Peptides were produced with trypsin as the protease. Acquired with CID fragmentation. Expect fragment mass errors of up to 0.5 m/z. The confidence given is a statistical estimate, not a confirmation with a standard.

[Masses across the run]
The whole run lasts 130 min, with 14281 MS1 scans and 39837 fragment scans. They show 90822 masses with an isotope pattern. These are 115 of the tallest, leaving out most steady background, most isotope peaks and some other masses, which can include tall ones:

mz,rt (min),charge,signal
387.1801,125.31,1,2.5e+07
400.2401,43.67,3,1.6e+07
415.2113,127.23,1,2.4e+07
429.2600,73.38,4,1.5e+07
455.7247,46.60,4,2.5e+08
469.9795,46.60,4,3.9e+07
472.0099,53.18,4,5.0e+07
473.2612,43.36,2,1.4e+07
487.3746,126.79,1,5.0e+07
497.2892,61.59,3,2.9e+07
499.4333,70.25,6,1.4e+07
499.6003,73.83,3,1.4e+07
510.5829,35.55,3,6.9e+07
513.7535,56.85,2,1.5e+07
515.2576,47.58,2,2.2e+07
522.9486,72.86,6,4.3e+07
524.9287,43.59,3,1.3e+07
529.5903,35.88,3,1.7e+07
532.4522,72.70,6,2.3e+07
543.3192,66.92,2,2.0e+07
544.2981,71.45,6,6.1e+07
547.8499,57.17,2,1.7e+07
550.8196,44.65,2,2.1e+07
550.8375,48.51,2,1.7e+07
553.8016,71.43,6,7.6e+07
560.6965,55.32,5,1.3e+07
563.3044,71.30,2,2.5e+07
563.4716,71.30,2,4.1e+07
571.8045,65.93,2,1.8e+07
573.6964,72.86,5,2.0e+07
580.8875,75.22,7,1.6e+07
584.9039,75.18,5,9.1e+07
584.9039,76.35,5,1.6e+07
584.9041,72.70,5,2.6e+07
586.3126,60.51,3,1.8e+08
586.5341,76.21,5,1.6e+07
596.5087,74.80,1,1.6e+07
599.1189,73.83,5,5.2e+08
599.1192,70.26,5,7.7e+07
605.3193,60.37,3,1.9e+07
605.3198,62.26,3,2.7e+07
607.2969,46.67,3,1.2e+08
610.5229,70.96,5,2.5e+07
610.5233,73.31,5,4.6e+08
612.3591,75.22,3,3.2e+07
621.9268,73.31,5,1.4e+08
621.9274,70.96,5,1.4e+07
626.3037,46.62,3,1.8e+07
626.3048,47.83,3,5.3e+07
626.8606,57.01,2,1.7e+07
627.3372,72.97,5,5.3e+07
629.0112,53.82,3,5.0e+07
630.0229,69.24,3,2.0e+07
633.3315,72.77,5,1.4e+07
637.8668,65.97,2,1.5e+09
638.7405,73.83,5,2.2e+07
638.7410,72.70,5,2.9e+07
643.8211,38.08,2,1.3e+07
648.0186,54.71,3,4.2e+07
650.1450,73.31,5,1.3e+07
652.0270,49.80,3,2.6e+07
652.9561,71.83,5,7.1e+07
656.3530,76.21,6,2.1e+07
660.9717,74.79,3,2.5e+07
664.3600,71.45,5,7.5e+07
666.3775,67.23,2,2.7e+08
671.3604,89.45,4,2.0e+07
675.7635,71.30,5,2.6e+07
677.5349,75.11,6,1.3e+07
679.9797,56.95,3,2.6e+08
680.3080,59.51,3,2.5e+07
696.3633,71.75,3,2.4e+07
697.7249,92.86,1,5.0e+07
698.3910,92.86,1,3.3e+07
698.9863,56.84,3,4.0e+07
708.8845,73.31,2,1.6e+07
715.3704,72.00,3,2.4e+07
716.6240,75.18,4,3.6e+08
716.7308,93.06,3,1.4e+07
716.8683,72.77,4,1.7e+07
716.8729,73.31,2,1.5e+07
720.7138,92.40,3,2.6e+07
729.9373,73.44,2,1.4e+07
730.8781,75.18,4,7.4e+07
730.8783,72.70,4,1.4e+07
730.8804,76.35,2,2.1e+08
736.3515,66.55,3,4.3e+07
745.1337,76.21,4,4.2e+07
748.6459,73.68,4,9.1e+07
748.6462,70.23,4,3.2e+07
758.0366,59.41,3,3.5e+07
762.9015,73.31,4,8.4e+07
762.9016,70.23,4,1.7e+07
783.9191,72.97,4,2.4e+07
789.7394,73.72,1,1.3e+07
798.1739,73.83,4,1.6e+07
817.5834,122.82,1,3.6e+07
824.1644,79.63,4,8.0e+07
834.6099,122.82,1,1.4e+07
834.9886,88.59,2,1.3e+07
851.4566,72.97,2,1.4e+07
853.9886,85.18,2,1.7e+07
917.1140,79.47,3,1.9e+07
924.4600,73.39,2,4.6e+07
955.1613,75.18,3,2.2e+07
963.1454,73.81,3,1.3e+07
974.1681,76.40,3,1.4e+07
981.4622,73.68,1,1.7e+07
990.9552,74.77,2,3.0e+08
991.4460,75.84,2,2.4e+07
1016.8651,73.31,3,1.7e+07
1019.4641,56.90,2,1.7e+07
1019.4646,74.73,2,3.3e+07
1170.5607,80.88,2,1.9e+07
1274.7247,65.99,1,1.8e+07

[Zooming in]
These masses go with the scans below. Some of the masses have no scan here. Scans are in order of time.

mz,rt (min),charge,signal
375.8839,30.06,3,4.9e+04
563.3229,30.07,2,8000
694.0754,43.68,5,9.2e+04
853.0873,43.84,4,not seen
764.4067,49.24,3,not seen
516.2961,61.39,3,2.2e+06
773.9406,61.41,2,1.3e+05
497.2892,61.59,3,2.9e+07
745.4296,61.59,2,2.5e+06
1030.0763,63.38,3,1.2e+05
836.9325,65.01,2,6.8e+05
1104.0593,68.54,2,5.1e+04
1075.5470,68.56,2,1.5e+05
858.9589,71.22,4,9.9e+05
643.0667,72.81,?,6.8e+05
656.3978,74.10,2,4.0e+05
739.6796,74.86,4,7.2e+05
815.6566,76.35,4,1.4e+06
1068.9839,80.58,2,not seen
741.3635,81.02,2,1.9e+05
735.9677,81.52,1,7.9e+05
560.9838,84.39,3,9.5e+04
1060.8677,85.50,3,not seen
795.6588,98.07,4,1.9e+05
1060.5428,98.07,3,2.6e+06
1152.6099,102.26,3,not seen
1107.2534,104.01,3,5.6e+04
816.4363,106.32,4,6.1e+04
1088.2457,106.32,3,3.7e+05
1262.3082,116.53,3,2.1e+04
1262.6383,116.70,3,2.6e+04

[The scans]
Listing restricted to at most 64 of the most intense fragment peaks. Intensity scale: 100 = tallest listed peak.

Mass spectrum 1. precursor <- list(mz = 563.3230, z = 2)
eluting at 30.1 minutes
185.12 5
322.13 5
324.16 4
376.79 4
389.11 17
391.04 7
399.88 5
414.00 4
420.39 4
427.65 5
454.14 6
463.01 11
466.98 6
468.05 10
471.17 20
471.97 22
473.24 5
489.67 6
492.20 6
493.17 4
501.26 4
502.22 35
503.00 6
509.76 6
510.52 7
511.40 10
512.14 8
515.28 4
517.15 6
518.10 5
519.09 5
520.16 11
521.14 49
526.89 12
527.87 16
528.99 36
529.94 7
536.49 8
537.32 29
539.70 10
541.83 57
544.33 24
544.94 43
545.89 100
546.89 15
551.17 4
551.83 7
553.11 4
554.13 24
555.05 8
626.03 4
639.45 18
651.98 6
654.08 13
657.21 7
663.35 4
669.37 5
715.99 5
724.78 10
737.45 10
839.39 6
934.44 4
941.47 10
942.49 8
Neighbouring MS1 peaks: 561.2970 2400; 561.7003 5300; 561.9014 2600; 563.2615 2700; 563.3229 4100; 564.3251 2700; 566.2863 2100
Rank 1: AISSQHLTLR
Assignment confidence: 99%
Peak annotations:
| m/z | ion |
|---|---|
| 502.22 | y4 |
| 554.13 | p-H2O(2+) |
| 471.17 | y8(2+) |
| 639.45 | y5 |
| 389.11 | y3 |
| 527.87 | y9(2+) |
| 941.47 | y8 |
| 737.45 | b7 |
| 942.49 | y8 M+1 |
| 185.12 | b2 |
| 934.44 | b9-NH3 |

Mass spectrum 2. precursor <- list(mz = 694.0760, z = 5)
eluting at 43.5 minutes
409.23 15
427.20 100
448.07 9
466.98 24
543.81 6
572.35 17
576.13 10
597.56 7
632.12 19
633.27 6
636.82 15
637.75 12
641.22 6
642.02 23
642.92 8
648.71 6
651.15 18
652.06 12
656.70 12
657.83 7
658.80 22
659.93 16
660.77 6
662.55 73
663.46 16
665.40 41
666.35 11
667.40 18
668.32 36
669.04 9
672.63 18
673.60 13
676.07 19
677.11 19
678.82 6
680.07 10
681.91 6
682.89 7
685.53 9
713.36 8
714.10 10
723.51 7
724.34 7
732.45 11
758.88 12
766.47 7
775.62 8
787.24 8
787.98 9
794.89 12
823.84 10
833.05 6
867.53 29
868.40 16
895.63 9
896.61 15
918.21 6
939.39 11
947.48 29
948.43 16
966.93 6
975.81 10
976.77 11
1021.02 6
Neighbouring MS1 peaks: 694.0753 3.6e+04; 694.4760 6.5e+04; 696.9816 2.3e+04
Rank 1: unassigned

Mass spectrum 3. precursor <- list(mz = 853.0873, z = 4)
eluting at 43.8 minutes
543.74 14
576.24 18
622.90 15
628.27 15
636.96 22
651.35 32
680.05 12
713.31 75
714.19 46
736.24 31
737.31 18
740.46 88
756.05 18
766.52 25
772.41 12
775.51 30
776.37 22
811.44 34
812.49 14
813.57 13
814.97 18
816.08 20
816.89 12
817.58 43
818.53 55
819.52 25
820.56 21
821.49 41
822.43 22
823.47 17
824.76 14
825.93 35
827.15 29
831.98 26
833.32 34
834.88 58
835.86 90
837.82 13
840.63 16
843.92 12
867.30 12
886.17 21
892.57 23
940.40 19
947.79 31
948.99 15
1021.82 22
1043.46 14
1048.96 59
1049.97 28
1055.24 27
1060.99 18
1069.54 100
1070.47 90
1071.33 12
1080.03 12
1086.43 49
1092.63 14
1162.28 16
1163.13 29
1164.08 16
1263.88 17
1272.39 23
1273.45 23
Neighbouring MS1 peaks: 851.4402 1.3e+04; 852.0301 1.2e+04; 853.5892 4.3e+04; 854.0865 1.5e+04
Rank 1: HQSQC(+57.02)KDSDWPFC(+57.02)SDDDWNHKC(+57.02)PSGC(+57.02)R
Assignment confidence: 99%
Peak annotations:
| m/z | ion |
|---|---|
| 1069.54 | y17(2+) |
| 713.31 | y17(3+) |
| 1048.96 | y25(3+) |
| 1086.43 | b9 |
| 651.35 | y10(2+) |
| 736.24 | y6 |
| 947.79 | y15(2+) |
| 775.51 | y18(3+) |
| 1055.24 | b17(2+) |
| 766.52 | y12(2+) |
| 1273.45 | b20(2+) |
| 1272.39 | b10 |
| 636.96 | b10(2+) |
| 576.24 | y5 |
| 737.31 | y6 M+1 |
| 1263.88 | y20(2+) |
| 543.74 | b9(2+) or y13-H2O(3+) |
| 867.30 | y14(2+) or b7-NH3 |

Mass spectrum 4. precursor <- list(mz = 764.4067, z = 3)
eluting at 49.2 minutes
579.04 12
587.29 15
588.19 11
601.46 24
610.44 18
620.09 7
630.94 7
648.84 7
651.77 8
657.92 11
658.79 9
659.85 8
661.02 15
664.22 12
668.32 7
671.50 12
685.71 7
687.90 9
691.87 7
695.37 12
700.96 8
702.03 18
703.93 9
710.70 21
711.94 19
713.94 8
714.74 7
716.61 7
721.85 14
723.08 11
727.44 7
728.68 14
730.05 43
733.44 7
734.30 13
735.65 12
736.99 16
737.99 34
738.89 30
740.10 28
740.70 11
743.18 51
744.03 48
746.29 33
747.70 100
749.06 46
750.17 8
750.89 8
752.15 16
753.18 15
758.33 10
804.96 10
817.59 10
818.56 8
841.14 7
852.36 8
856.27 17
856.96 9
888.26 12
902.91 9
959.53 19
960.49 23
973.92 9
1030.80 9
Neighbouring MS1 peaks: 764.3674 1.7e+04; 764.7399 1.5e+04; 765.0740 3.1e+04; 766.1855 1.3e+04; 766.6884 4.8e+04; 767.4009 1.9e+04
Rank 1: C(+57.02)ALVSRGDSGDTLAATQSLLKK
Assignment confidence: 90%
Peak annotations:
| m/z | ion |
|---|---|
| 737.99 | b15(2+) |
| 959.53 | y9 |
| 610.44 | b12(2+) |
| 817.59 | y7 |
| 1030.80 | y20(2+) |
| 852.36 | b17(2+) |
| 727.44 | b7-NH3 |
| 716.61 | y6 |

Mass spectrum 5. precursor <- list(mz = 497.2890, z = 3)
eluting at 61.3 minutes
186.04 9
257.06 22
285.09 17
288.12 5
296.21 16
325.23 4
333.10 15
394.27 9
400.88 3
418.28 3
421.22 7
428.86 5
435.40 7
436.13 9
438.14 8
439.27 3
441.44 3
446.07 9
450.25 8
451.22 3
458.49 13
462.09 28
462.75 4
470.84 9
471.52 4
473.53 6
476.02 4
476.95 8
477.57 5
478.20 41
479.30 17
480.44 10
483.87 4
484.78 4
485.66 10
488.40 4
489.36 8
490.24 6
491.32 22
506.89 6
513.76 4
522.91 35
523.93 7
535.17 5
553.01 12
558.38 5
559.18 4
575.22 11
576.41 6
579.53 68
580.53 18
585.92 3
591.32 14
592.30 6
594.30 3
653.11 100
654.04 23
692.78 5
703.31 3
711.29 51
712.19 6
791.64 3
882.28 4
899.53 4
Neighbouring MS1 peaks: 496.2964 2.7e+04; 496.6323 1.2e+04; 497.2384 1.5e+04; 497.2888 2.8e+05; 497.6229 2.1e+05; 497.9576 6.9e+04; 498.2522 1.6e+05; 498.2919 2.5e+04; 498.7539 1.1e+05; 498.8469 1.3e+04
Rank 1: ANFLEKPVLGFVR
Assignment confidence: 99%
Peak annotations:
| m/z | ion |
|---|---|
| 653.11 | y11(2+) |
| 579.53 | y10(2+) |
| 478.20 | y4 |
| 522.91 | y9(2+) |
| 257.06 | y2-NH3 |
| 491.32 | p-H2O(3+) |
| 479.30 | y4 M+1 |
| 296.21 | y5(2+) |
| 333.10 | b3 |
| 591.32 | y5 |
| 458.49 | y8(2+) |
| 575.22 | b5 |
| 394.27 | y7(2+) |
| 186.04 | b2 |
| 446.07 | b4 |
| 421.22 | y3 |
| 592.30 | y5 M+1 |
| 506.89 | b9(2+) |
| 899.53 | b8 |
| 703.31 | b6 |

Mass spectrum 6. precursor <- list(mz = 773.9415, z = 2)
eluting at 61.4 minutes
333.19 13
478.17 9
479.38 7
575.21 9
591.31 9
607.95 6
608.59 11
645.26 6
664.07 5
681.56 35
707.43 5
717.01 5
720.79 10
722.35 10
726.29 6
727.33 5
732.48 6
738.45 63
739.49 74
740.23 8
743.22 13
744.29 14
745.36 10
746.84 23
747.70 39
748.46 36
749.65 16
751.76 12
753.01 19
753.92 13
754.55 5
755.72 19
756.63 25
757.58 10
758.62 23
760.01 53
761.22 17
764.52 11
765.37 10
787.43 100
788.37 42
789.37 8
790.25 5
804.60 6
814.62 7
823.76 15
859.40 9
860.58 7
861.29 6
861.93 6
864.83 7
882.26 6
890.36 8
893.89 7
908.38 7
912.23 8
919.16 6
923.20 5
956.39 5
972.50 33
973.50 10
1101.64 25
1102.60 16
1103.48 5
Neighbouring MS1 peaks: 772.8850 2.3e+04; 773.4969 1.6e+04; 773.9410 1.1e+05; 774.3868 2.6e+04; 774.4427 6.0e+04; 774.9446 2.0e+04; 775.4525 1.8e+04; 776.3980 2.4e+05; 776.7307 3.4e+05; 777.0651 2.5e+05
Compared with scan 5, this peptide measures about 57.02 Da heavier. Recurring here: that scan's b3, b5, y4 and y5. Shifted by that mass, divided by the ion's charge: that scan's b8 to 956.39, y10(2+) to 607.95, y11(2+) to 681.56.
Rank 1: ANFLEK(+57.02)PVLGFVR
Assignment confidence: 90%
Peak annotations:
| m/z | ion |
|---|---|
| 787.43 | y7 |
| 738.45 | y12(2+) |
| 788.37 | y7 M+1 |
| 681.56 | y11(2+) |
| 972.50 | y8 |
| 1101.64 | y9 |
| 1102.60 | y9 M+1 |
| 743.22 | b6-NH3 |
| 333.19 | b3 |
| 973.50 | y8 M+1 |
| 575.21 | b5 |
| 478.17 | y4 |
| 591.31 | y5 |
| 607.95 | y10(2+) |
| 956.39 | b8 |

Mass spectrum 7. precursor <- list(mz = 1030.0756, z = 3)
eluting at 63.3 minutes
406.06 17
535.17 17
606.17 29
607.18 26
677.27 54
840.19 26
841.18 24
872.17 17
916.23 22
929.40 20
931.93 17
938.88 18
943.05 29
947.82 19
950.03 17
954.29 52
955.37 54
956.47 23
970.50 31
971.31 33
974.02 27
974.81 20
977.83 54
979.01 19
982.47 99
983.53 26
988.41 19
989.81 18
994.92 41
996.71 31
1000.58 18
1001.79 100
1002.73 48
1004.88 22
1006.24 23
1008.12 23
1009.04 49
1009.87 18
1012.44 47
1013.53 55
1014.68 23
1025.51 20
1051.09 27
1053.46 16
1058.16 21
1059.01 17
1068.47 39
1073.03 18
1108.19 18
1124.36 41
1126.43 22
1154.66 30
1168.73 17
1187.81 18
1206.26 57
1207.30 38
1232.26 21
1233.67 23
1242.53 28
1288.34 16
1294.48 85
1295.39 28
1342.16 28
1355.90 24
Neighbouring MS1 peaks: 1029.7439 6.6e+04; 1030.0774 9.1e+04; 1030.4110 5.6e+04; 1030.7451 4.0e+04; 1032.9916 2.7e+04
Rank 1: YDVC(+57.02)SC(+57.02)SDSRDC(+57.02)LC(+57.02)NAVANYAAEC(+57.02)AR as its M+1 isotope
Assignment confidence: 90%
Peak annotations:
| m/z | ion |
|---|---|
| 982.47 | b16(2+) |
| 1206.26 | b20(2+) |
| 677.27 | y6 |
| 954.29 | y8 |
| 1124.36 | y10 or b19(2+) |
| 606.17 | y5 |
| 1051.09 | y18(2+) |
| 840.19 | y7 |
| 1355.90 | y23(2+) |
| 1232.26 | y21(2+) or b21-H2O(2+) |
| 929.40 | y16(2+) |
| 1025.51 | y9 |
| 406.06 | y3 |
| 535.17 | y4 |
| 872.17 | b7 |

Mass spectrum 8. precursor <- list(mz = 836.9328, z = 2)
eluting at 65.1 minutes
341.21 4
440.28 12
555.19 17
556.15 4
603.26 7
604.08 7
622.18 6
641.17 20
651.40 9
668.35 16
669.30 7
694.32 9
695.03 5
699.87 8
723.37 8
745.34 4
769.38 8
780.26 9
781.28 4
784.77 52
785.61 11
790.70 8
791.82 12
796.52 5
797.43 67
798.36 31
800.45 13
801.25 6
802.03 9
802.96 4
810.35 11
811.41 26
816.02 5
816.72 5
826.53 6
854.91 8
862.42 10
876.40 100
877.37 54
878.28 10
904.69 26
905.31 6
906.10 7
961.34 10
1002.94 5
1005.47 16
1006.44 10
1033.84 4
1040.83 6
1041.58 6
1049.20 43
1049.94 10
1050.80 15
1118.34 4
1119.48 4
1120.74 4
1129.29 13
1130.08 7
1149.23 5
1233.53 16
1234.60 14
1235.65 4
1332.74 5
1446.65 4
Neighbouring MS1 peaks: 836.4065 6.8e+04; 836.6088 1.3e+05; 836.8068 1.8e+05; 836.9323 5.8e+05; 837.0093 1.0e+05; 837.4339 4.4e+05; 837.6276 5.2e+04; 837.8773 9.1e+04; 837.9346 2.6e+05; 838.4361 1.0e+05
Rank 1: (+57.02)-AVLVDLEPGTMDSIR
Assignment confidence: 35%
Peak annotations:
| m/z | ion |
|---|---|
| 876.40 | y8 |
| 797.43 | b7 |
| 877.37 | y8 M+1 |
| 798.36 | b7 M+1 |
| 555.19 | b5 |
| 1233.53 | y11 |
| 1005.47 | y9 |
| 668.35 | b6 |
| 1234.60 | y11 M+1 |
| 440.28 | b4 |
| 1006.44 | y9 M+1 |
| 769.38 | a7 |
| 723.37 | y13(2+) |
| 669.30 | b6 M+1 |
| 603.26 | y5-H2O |
| 1332.74 | y12 |
| 341.21 | b3 |
| 556.15 | b5 M+1 |

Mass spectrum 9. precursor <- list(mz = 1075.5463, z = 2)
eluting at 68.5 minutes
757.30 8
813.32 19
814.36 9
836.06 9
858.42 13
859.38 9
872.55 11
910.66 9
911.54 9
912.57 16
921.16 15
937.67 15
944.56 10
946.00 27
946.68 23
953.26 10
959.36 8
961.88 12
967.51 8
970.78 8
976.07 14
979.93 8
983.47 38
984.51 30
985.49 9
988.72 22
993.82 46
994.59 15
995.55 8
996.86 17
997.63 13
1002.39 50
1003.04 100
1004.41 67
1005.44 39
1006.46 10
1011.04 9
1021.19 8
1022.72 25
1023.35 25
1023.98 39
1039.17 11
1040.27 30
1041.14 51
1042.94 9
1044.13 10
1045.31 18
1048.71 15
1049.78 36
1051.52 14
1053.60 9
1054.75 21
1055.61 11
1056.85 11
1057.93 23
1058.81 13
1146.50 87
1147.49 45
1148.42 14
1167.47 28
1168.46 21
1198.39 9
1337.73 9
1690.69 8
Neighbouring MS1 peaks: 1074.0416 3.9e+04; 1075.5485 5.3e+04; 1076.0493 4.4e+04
Rank 1: GRLDSGQVGLYPANYVEAIQ
Assignment confidence: 90%
Peak annotations:
| m/z | ion |
|---|---|
| 1146.50 | b11 |
| 1004.41 | y9 |
| 1002.39 | b19(2+) |
| 1147.49 | b11 M+1 |
| 1005.44 | y9 M+1 |
| 983.47 | b10 |
| 984.51 | b10 M+1 |
| 1167.47 | y10 |
| 1168.46 | y10 M+1 |
| 813.32 | b8 |
| 814.36 | b8 M+1 |
| 1337.73 | y12 |
| 1690.69 | b16 |

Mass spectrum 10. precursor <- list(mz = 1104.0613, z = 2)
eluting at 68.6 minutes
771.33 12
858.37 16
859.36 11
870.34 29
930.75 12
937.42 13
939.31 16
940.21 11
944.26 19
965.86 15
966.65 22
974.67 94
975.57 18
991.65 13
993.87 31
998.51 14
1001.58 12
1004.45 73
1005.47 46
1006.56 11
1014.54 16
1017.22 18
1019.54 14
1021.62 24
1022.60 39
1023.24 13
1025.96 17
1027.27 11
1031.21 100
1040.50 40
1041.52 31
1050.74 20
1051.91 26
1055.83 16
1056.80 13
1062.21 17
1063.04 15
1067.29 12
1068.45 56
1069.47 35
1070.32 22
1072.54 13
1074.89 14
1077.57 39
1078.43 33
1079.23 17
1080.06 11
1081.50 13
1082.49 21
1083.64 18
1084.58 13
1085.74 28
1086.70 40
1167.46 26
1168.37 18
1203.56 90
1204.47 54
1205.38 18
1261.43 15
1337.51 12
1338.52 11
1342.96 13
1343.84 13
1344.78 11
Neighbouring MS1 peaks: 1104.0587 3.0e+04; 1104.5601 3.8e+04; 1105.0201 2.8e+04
Rank 1: (+57.02)-GRLDSGQVGLYPANYVEAIQ
Assignment confidence: 35%
Peak annotations:
| m/z | ion |
|---|---|
| 1031.21 | b19(2+) |
| 974.67 | b18(2+) |
| 1203.56 | b11 |
| 1004.45 | y9 |
| 1204.47 | b11 M+1 |
| 1005.47 | y9 M+1 |
| 1040.50 | b10 |
| 1041.52 | b10 M+1 |
| 870.34 | b8 |
| 1167.46 | y10 |
| 1168.37 | y10 M+1 |
| 771.33 | b7 |

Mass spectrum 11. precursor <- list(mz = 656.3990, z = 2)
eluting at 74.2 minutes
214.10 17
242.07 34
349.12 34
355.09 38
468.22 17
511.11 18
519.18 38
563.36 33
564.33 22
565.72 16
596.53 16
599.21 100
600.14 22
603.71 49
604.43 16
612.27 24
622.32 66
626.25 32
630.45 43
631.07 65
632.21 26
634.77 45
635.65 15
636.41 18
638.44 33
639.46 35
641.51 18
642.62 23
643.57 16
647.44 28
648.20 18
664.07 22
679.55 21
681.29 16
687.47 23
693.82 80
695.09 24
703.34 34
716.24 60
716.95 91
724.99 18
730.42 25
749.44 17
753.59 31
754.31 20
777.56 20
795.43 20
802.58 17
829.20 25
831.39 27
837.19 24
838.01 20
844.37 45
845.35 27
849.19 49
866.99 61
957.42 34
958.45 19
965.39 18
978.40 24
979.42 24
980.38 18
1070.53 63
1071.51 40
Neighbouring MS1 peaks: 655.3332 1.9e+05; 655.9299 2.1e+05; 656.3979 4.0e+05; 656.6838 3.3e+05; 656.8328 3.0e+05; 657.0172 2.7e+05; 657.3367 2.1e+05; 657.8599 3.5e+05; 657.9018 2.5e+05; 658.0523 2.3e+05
Rank 1: unknown

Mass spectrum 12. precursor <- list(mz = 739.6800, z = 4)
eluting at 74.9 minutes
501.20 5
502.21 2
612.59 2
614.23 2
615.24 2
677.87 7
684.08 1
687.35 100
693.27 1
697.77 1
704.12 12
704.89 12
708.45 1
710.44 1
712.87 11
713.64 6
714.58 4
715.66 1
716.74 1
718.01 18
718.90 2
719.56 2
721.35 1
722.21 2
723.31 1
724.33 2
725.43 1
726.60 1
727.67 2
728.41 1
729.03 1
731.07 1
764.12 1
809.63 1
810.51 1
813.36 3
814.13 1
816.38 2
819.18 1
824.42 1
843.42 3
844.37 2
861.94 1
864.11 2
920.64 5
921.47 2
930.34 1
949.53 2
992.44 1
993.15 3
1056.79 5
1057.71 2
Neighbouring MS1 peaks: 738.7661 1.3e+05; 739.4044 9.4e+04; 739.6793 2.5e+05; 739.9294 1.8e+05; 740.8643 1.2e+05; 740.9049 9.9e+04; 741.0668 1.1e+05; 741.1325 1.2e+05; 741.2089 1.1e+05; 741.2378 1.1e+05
Rank 1: FVFDRPLPVSRLVSLIGSKTQIPTQR as its M+1 isotope
Assignment confidence: 85%
Peak annotations:
| m/z | ion |
|---|---|
| 501.20 | y4 |
| 1056.79 | b19(2+) |
| 920.64 | b16(2+) |
| 843.42 | y7 |
| 502.21 | y4 M+1 |
| 844.37 | y7 M+1 |

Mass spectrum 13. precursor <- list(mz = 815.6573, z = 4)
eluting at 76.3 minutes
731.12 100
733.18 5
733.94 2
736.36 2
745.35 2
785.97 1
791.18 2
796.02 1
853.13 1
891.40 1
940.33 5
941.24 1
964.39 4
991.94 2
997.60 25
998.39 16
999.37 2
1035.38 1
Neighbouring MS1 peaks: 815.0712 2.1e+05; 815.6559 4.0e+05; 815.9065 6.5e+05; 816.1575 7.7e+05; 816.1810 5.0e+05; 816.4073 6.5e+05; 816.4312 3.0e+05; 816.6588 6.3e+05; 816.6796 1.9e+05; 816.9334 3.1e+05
Rank 1: none found

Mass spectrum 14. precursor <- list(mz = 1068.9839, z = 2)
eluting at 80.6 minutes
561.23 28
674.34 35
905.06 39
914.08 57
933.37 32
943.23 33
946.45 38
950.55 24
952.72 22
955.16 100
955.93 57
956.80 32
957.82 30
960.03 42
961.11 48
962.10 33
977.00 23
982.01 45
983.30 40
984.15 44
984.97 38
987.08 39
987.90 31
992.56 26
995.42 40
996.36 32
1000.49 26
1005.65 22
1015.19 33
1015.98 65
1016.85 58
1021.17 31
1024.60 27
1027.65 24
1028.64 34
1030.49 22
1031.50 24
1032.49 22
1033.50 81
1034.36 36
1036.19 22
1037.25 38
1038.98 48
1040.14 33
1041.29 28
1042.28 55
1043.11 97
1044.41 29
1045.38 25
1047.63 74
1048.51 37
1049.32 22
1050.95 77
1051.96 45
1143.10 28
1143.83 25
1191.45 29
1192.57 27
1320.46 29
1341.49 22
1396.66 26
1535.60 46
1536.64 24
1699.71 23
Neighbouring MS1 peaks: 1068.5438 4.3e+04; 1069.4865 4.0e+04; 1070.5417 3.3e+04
Rank 1: FYQYSQEC(+57.02)EDILEWVK
Assignment confidence: 90%
Peak annotations:
| m/z | ion |
|---|---|
| 914.08 | y14(2+) |
| 1535.60 | y12 |
| 995.42 | y15(2+) |
| 946.45 | b7 |
| 674.34 | y5 |
| 1320.46 | y10 |
| 1191.45 | y9 |
| 561.23 | y4 |
| 1192.57 | y9 M+1 |
| 1536.64 | y12 M+1 |
| 1031.50 | y8 |

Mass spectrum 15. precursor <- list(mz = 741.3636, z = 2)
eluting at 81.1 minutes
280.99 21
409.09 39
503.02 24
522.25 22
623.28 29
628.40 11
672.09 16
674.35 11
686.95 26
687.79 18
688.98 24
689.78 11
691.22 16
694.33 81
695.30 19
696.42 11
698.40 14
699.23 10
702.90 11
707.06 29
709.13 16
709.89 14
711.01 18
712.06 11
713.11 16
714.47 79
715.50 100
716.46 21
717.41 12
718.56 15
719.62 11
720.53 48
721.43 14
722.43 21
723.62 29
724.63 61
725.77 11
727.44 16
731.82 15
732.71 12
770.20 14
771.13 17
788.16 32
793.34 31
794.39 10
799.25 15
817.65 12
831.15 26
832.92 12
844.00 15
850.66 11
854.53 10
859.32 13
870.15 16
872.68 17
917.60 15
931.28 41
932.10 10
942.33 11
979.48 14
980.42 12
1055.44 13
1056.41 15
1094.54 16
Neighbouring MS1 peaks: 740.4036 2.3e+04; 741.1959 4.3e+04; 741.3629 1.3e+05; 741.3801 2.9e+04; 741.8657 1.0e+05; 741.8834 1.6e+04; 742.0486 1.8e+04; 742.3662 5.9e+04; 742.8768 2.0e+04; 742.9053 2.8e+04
Rank 1: (+57.02)-LGC(+57.02)DWVATIFSR
Assignment confidence: 60%
Peak annotations:
| m/z | ion |
|---|---|
| 694.33 | y6 |
| 409.09 | y3 |
| 788.16 | b6 |
| 793.34 | y7 |
| 623.28 | y5 |
| 503.02 | b4 |
| 688.98 | b5 |
| 522.25 | y4 |
| 695.30 | y6 M+1 |
| 1094.54 | y9 |
| 979.48 | y8 |
| 770.20 | b6-H2O |
| 859.32 | b7 |
| 1055.44 | b9-H2O |
| 942.33 | b8-H2O |
| 689.78 | b5 M+1 |
| 794.39 | y7 M+1 |

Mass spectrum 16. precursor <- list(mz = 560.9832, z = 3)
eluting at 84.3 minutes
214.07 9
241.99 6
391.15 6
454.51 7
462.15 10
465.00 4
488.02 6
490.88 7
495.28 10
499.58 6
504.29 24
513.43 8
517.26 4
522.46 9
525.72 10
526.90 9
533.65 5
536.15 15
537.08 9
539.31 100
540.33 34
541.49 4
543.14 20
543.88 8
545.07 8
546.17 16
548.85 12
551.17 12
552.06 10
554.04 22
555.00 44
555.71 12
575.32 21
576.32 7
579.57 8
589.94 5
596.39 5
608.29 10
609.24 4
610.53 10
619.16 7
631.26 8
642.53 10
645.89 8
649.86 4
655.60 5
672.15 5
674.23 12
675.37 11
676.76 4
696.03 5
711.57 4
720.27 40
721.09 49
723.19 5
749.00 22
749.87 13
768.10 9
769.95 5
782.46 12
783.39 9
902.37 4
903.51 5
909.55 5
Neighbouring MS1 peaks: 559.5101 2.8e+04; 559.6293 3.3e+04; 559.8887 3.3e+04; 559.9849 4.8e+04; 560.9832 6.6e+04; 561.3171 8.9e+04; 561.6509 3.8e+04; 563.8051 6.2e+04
Rank 1: (+57.02)-ALTGHLEEVVLAMLK
Assignment confidence: 55%
Not ruled out: ALTGH(+57.02)LEEVVLAMLK, 10%
Too few site-determining ions to place the modification firmly.
Peak annotations, assuming the first:
| m/z | ion |
|---|---|
| 555.00 | p-H2O(3+) |
| 720.27 | y13(2+) |
| 504.29 | b9(2+) |
| 554.04 | b10(2+) |
| 575.32 | y5 |
| 674.23 | y6 |
| 462.15 | y4 |
| 495.28 | b9-H2O(2+) |
| 610.53 | b11(2+) |
| 214.07 | a2 |
| 768.10 | b14(2+) or y14-H2O(2+) |
| 645.89 | b12(2+) |
| 576.32 | y5 M+1 |
| 241.99 | b2 |
| 391.15 | y3 |
| 902.37 | y8 |

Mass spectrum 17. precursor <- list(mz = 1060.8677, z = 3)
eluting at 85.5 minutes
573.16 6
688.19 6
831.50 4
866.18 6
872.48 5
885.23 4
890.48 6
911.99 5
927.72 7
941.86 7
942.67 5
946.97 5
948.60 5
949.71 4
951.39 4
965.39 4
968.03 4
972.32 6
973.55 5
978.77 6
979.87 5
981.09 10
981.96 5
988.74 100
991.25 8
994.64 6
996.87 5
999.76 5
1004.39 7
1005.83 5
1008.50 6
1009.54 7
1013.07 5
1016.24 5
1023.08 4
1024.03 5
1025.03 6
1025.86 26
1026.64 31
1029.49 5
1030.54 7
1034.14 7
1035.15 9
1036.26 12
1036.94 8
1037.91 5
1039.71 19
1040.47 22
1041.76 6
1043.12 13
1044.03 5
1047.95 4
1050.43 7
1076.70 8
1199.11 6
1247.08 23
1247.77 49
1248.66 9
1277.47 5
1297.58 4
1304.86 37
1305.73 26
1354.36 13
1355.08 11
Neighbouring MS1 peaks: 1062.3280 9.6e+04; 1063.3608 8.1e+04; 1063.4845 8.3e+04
Rank 1: GTEWVDPEDPTVIAEN(+0.98)ELLGAAAAIEAAAKK
Assignment confidence: 60%
Peak annotations:
| m/z | ion |
|---|---|
| 1304.86 | y26(2+) |
| 1247.08 | y25(2+) |
| 1354.36 | y27(2+) |
| 1076.70 | y22(2+) |
| 573.16 | b5 |
| 688.19 | b6 |
| 1029.49 | b9 |
| 872.48 | y9 |

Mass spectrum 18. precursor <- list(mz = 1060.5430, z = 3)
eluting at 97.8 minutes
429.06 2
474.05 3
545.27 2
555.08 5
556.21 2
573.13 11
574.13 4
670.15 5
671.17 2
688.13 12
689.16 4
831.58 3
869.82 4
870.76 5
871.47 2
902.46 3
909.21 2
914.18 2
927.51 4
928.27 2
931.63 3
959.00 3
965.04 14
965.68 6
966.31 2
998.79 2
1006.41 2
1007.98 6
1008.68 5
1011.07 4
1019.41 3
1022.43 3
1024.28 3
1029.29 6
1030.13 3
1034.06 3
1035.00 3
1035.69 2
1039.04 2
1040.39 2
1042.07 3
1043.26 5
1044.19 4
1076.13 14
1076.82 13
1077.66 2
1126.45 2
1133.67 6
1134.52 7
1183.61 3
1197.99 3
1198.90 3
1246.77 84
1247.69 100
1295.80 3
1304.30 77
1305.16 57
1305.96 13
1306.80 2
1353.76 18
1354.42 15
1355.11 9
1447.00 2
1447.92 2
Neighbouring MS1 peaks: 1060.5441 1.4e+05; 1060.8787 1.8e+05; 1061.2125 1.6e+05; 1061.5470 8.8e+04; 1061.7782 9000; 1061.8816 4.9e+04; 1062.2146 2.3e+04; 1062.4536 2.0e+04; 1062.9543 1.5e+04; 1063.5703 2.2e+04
Rank 1: GTEWVDPEDPTVIAENELLGAAAAIEAAAKK
Assignment confidence: 90%
Peak annotations:
| m/z | ion |
|---|---|
| 1246.77 | y25(2+) |
| 1304.30 | y26(2+) |
| 1353.76 | y27(2+) |
| 965.04 | y28(3+) |
| 1076.13 | y22(2+) |
| 688.13 | b6 |
| 573.13 | b5 |
| 1133.67 | y23(2+) |
| 1029.29 | b9 |
| 670.15 | b6-H2O |
| 927.51 | y19(2+) |
| 574.13 | b5 M+1 |
| 689.16 | b6 M+1 |
| 1030.13 | b9 M+1 |
| 474.05 | b4 |
| 1197.99 | y24(2+) |
| 671.17 | b6-H2O M+1 |
| 1126.45 | b10 |
| 914.18 | b8 |

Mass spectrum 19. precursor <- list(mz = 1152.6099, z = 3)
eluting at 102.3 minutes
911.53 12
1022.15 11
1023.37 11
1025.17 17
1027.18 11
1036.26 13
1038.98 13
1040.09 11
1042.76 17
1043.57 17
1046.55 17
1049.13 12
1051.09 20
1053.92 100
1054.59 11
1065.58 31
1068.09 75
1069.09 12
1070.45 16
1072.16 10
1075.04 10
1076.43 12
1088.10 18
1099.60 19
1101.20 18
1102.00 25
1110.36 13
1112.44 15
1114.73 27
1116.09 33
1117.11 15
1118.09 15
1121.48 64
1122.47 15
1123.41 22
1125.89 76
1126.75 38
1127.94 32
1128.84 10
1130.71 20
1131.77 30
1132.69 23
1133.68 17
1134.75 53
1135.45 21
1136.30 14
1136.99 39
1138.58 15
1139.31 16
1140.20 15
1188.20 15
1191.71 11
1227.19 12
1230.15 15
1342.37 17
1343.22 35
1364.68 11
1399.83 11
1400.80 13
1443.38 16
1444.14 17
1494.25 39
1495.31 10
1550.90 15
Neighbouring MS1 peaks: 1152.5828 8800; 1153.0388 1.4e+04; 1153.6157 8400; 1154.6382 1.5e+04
Rank 1: no peptide assigned

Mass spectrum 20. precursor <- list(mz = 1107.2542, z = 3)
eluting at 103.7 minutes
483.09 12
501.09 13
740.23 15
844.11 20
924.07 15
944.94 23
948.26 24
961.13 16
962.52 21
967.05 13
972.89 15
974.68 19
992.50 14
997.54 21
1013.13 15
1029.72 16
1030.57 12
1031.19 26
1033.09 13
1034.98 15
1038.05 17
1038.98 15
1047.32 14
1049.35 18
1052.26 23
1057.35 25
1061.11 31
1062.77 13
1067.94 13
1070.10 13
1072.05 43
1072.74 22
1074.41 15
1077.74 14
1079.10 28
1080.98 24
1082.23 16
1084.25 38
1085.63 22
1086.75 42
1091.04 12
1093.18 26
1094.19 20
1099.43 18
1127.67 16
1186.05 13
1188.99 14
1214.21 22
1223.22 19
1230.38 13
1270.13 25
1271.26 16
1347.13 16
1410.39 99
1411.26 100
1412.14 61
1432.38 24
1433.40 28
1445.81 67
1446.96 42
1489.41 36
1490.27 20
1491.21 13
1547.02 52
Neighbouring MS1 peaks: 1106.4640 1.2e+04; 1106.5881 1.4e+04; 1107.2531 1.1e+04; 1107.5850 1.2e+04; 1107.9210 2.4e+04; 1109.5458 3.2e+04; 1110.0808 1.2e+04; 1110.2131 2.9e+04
Rank 1: DLGGSAPLAIGLSVALGH(+57.02)LLAIDYTGC(+57.02)GINPAR
Assignment confidence: 35%
Peak annotations:
| m/z | ion |
|---|---|
| 1410.39 | y27(2+) |
| 1445.81 | y28(2+) |
| 1084.25 | y20(2+) |
| 1489.41 | y29(2+) or b30(2+) |
| 1270.13 | y24(2+) |
| 948.26 | b20-H2O(2+) |
| 1432.38 | b29(2+) |
| 844.11 | b18(2+) |
| 1049.35 | b22(2+) |
| 1347.13 | b27(2+) |
| 1034.98 | y19(2+) |
| 992.50 | b21(2+) |
| 501.09 | b6 |

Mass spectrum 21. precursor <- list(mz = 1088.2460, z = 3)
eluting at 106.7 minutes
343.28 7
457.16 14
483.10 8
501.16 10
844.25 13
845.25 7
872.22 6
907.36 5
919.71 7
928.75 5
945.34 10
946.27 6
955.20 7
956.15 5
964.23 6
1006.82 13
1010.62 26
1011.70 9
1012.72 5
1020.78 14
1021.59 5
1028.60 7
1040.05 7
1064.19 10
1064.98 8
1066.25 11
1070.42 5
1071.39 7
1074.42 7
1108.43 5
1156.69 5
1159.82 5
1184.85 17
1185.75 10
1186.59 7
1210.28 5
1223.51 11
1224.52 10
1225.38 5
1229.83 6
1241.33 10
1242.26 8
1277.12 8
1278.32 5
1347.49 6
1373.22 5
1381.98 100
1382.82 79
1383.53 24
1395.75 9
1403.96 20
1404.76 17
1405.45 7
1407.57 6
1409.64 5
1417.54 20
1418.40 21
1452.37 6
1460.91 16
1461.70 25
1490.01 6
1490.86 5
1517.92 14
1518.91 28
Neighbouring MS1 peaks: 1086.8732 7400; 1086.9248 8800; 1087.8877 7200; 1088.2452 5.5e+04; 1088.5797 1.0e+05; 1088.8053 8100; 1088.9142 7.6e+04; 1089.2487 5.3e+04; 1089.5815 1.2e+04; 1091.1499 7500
Rank 1: DLGGSAPLAIGLSVALGHLLAIDYTGC(+57.02)GINPAR
Assignment confidence: 99%
Peak annotations:
| m/z | ion |
|---|---|
| 1381.98 | y27(2+) |
| 1417.54 | y28(2+) |
| 1403.96 | b29(2+) |
| 1184.85 | y23(2+) |
| 1460.91 | y29(2+) or b30(2+) |
| 457.16 | y4 |
| 1020.78 | b22(2+) |
| 1517.92 | y31(2+) |
| 844.25 | y8 |
| 1223.51 | y11 |
| 1224.52 | y11 M+1 |
| 501.16 | b6 |
| 945.34 | y9 |
| 1241.33 | y24(2+) |
| 1277.12 | y25(2+) |
| 483.10 | b6-H2O |
| 845.25 | y8 M+1 |
| 964.23 | b21(2+) |
| 946.27 | y9 M+1 |
| 1407.57 | y13 |
| 928.75 | b20(2+) |
| 1210.28 | b25(2+) |
| 1159.82 | b24(2+) |
| 1108.43 | y10 |

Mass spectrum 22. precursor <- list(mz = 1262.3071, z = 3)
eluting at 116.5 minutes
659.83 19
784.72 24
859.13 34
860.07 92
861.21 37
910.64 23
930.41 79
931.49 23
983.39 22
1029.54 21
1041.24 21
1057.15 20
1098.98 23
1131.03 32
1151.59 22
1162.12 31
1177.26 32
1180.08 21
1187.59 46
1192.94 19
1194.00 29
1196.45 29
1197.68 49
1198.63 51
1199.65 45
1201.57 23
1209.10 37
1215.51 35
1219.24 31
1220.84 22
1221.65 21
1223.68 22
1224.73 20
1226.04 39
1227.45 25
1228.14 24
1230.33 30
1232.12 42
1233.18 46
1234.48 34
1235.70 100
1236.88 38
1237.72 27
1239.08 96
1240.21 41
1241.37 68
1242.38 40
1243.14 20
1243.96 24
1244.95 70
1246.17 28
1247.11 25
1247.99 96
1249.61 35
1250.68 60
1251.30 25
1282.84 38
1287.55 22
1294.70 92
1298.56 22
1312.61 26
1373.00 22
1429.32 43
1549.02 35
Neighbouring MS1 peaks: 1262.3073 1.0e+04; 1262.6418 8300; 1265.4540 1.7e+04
Rank 1: ALNALC(+57.02)NGLIEELN(+0.98)QALETFEQDPAVGAIVLTGGDK
Assignment confidence: 30%
Not ruled out: ALNALC(+57.02)NGLIEELNQ(+0.98)ALETFEQDPAVGAIVLTGGDK, 20%; ALNALC(+57.02)N(+0.98)GLIEELNQALETFEQDPAVGAIVLTGGDK, 15%; ALNALC(+57.02)NGLIEELNQALETFEQ(+0.98)DPAVGAIVLTGGDK, 10%
Too few site-determining ions to place the modification firmly.
Peak annotations, assuming the first:
| m/z | ion |
|---|---|
| 1294.70 | b23(2+) |
| 930.41 | y10 |
| 1197.68 | y13 |
| 1187.59 | y23(2+) |
| 1549.02 | b29(2+) |
| 859.13 | y17(2+) |
| 1312.61 | y14 |
| 1243.96 | y24(2+) |
| 1228.14 | b22-H2O(2+) |
| 931.49 | y10 M+1 |
| 1373.00 | y26(2+) |
| 1298.56 | b12 |
| 1151.59 | b11-H2O |
| 1029.54 | y11 |
| 1057.15 | y21-H2O(2+) |

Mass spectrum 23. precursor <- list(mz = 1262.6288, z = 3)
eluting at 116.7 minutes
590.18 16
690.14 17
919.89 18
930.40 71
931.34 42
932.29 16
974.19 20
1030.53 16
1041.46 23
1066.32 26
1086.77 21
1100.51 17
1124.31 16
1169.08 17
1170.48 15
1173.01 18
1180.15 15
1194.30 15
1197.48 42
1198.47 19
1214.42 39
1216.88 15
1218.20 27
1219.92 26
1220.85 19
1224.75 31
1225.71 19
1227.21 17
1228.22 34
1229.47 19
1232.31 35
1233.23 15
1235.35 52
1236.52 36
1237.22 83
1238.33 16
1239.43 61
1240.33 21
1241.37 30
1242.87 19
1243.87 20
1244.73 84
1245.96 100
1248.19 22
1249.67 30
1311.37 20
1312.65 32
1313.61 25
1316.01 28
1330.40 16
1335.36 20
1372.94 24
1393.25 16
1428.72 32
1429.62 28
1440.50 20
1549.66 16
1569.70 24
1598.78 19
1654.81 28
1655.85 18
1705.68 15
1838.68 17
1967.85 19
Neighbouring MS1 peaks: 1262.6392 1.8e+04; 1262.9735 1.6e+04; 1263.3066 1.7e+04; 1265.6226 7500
Rank 1: ALNALC(+57.02)N(+0.98)GLIEELN(+0.98)QALETFEQDPAVGAIVLTGGDK
Assignment confidence: 35%
Not ruled out: ALNALC(+57.02)N(+0.98)GLIEELNQ(+0.98)ALETFEQDPAVGAIVLTGGDK, 20%; ALNALC(+57.02)N(+0.98)GLIEELNQALETFEQ(+0.98)DPAVGAIVLTGGDK, 15%; ALN(+0.98)ALC(+57.02)NGLIEELN(+0.98)QALETFEQDPAVGAIVLTGGDK, 5%
Too few site-determining ions to place the modification firmly.
Peak annotations, assuming the first:
| m/z | ion |
|---|---|
| 1237.22 | b22(2+) |
| 930.40 | y10 |
| 931.34 | y10 M+1 |
| 1197.48 | y13 |
| 1312.65 | y14 |
| 1428.72 | b26(2+) |
| 1066.32 | y21(2+) |
| 1313.61 | y14 M+1 |
| 1569.70 | y16 |
| 1372.94 | y26(2+) |
| 1041.46 | b10 |
| 974.19 | y19(2+) |
| 1440.50 | y15 |
| 1243.87 | y24(2+) |
| 1198.47 | y13 M+1 |
| 1598.78 | b30(2+) |
| 1100.51 | y12 |
| 590.18 | y6 |
| 1549.66 | b29(2+) |
| 1030.53 | y20(2+) |
| 1170.48 | b11 |
| 1705.68 | b32(2+) |

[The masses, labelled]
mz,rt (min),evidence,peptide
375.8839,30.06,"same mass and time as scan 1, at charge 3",AISSQHLTLR
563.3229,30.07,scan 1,AISSQHLTLR
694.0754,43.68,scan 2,not assigned
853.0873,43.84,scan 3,HQSQC(+57.02)KDSDWPFC(+57.02)SDDDWNHKC(+57.02)PSGC(+57.02)R
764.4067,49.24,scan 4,C(+57.02)ALVSRGDSGDTLAATQSLLKK
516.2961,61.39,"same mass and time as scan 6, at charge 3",ANFLEK(+57.02)PVLGFVR
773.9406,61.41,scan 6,ANFLEK(+57.02)PVLGFVR
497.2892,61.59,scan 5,ANFLEKPVLGFVR
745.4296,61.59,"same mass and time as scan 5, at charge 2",ANFLEKPVLGFVR
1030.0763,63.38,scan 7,YDVC(+57.02)SC(+57.02)SDSRDC(+57.02)LC(+57.02)NAVANYAAEC(+57.02)AR as its M+1 isotope
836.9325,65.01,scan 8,(+57.02)-AVLVDLEPGTMDSIR (only a guess)
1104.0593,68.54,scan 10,(+57.02)-GRLDSGQVGLYPANYVEAIQ (only a guess)
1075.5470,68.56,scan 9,GRLDSGQVGLYPANYVEAIQ
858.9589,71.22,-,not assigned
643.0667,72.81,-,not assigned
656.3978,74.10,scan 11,not assigned
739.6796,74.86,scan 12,FVFDRPLPVSRLVSLIGSKTQIPTQR as its M+1 isotope
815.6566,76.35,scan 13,not assigned
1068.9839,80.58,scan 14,FYQYSQEC(+57.02)EDILEWVK
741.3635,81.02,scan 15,(+57.02)-LGC(+57.02)DWVATIFSR (uncertain)
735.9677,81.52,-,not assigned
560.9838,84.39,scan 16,(+57.02)-ALTGHLEEVVLAMLK (uncertain)
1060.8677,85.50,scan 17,GTEWVDPEDPTVIAEN(+0.98)ELLGAAAAIEAAAKK (uncertain)
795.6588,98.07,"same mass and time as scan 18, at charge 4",GTEWVDPEDPTVIAENELLGAAAAIEAAAKK
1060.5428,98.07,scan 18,GTEWVDPEDPTVIAENELLGAAAAIEAAAKK
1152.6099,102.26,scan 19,not assigned
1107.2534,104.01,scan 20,DLGGSAPLAIGLSVALGH(+57.02)LLAIDYTGC(+57.02)GINPAR (only a guess)
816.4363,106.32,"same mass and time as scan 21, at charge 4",DLGGSAPLAIGLSVALGHLLAIDYTGC(+57.02)GINPAR
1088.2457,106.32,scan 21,DLGGSAPLAIGLSVALGHLLAIDYTGC(+57.02)GINPAR
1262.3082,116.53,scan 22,ALNALC(+57.02)NGLIEELN(+0.98)QALETFEQDPAVGAIVLTGGDK (only a guess)
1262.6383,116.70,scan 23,ALNALC(+57.02)N(+0.98)GLIEELN(+0.98)QALETFEQDPAVGAIVLTGGDK (only a guess)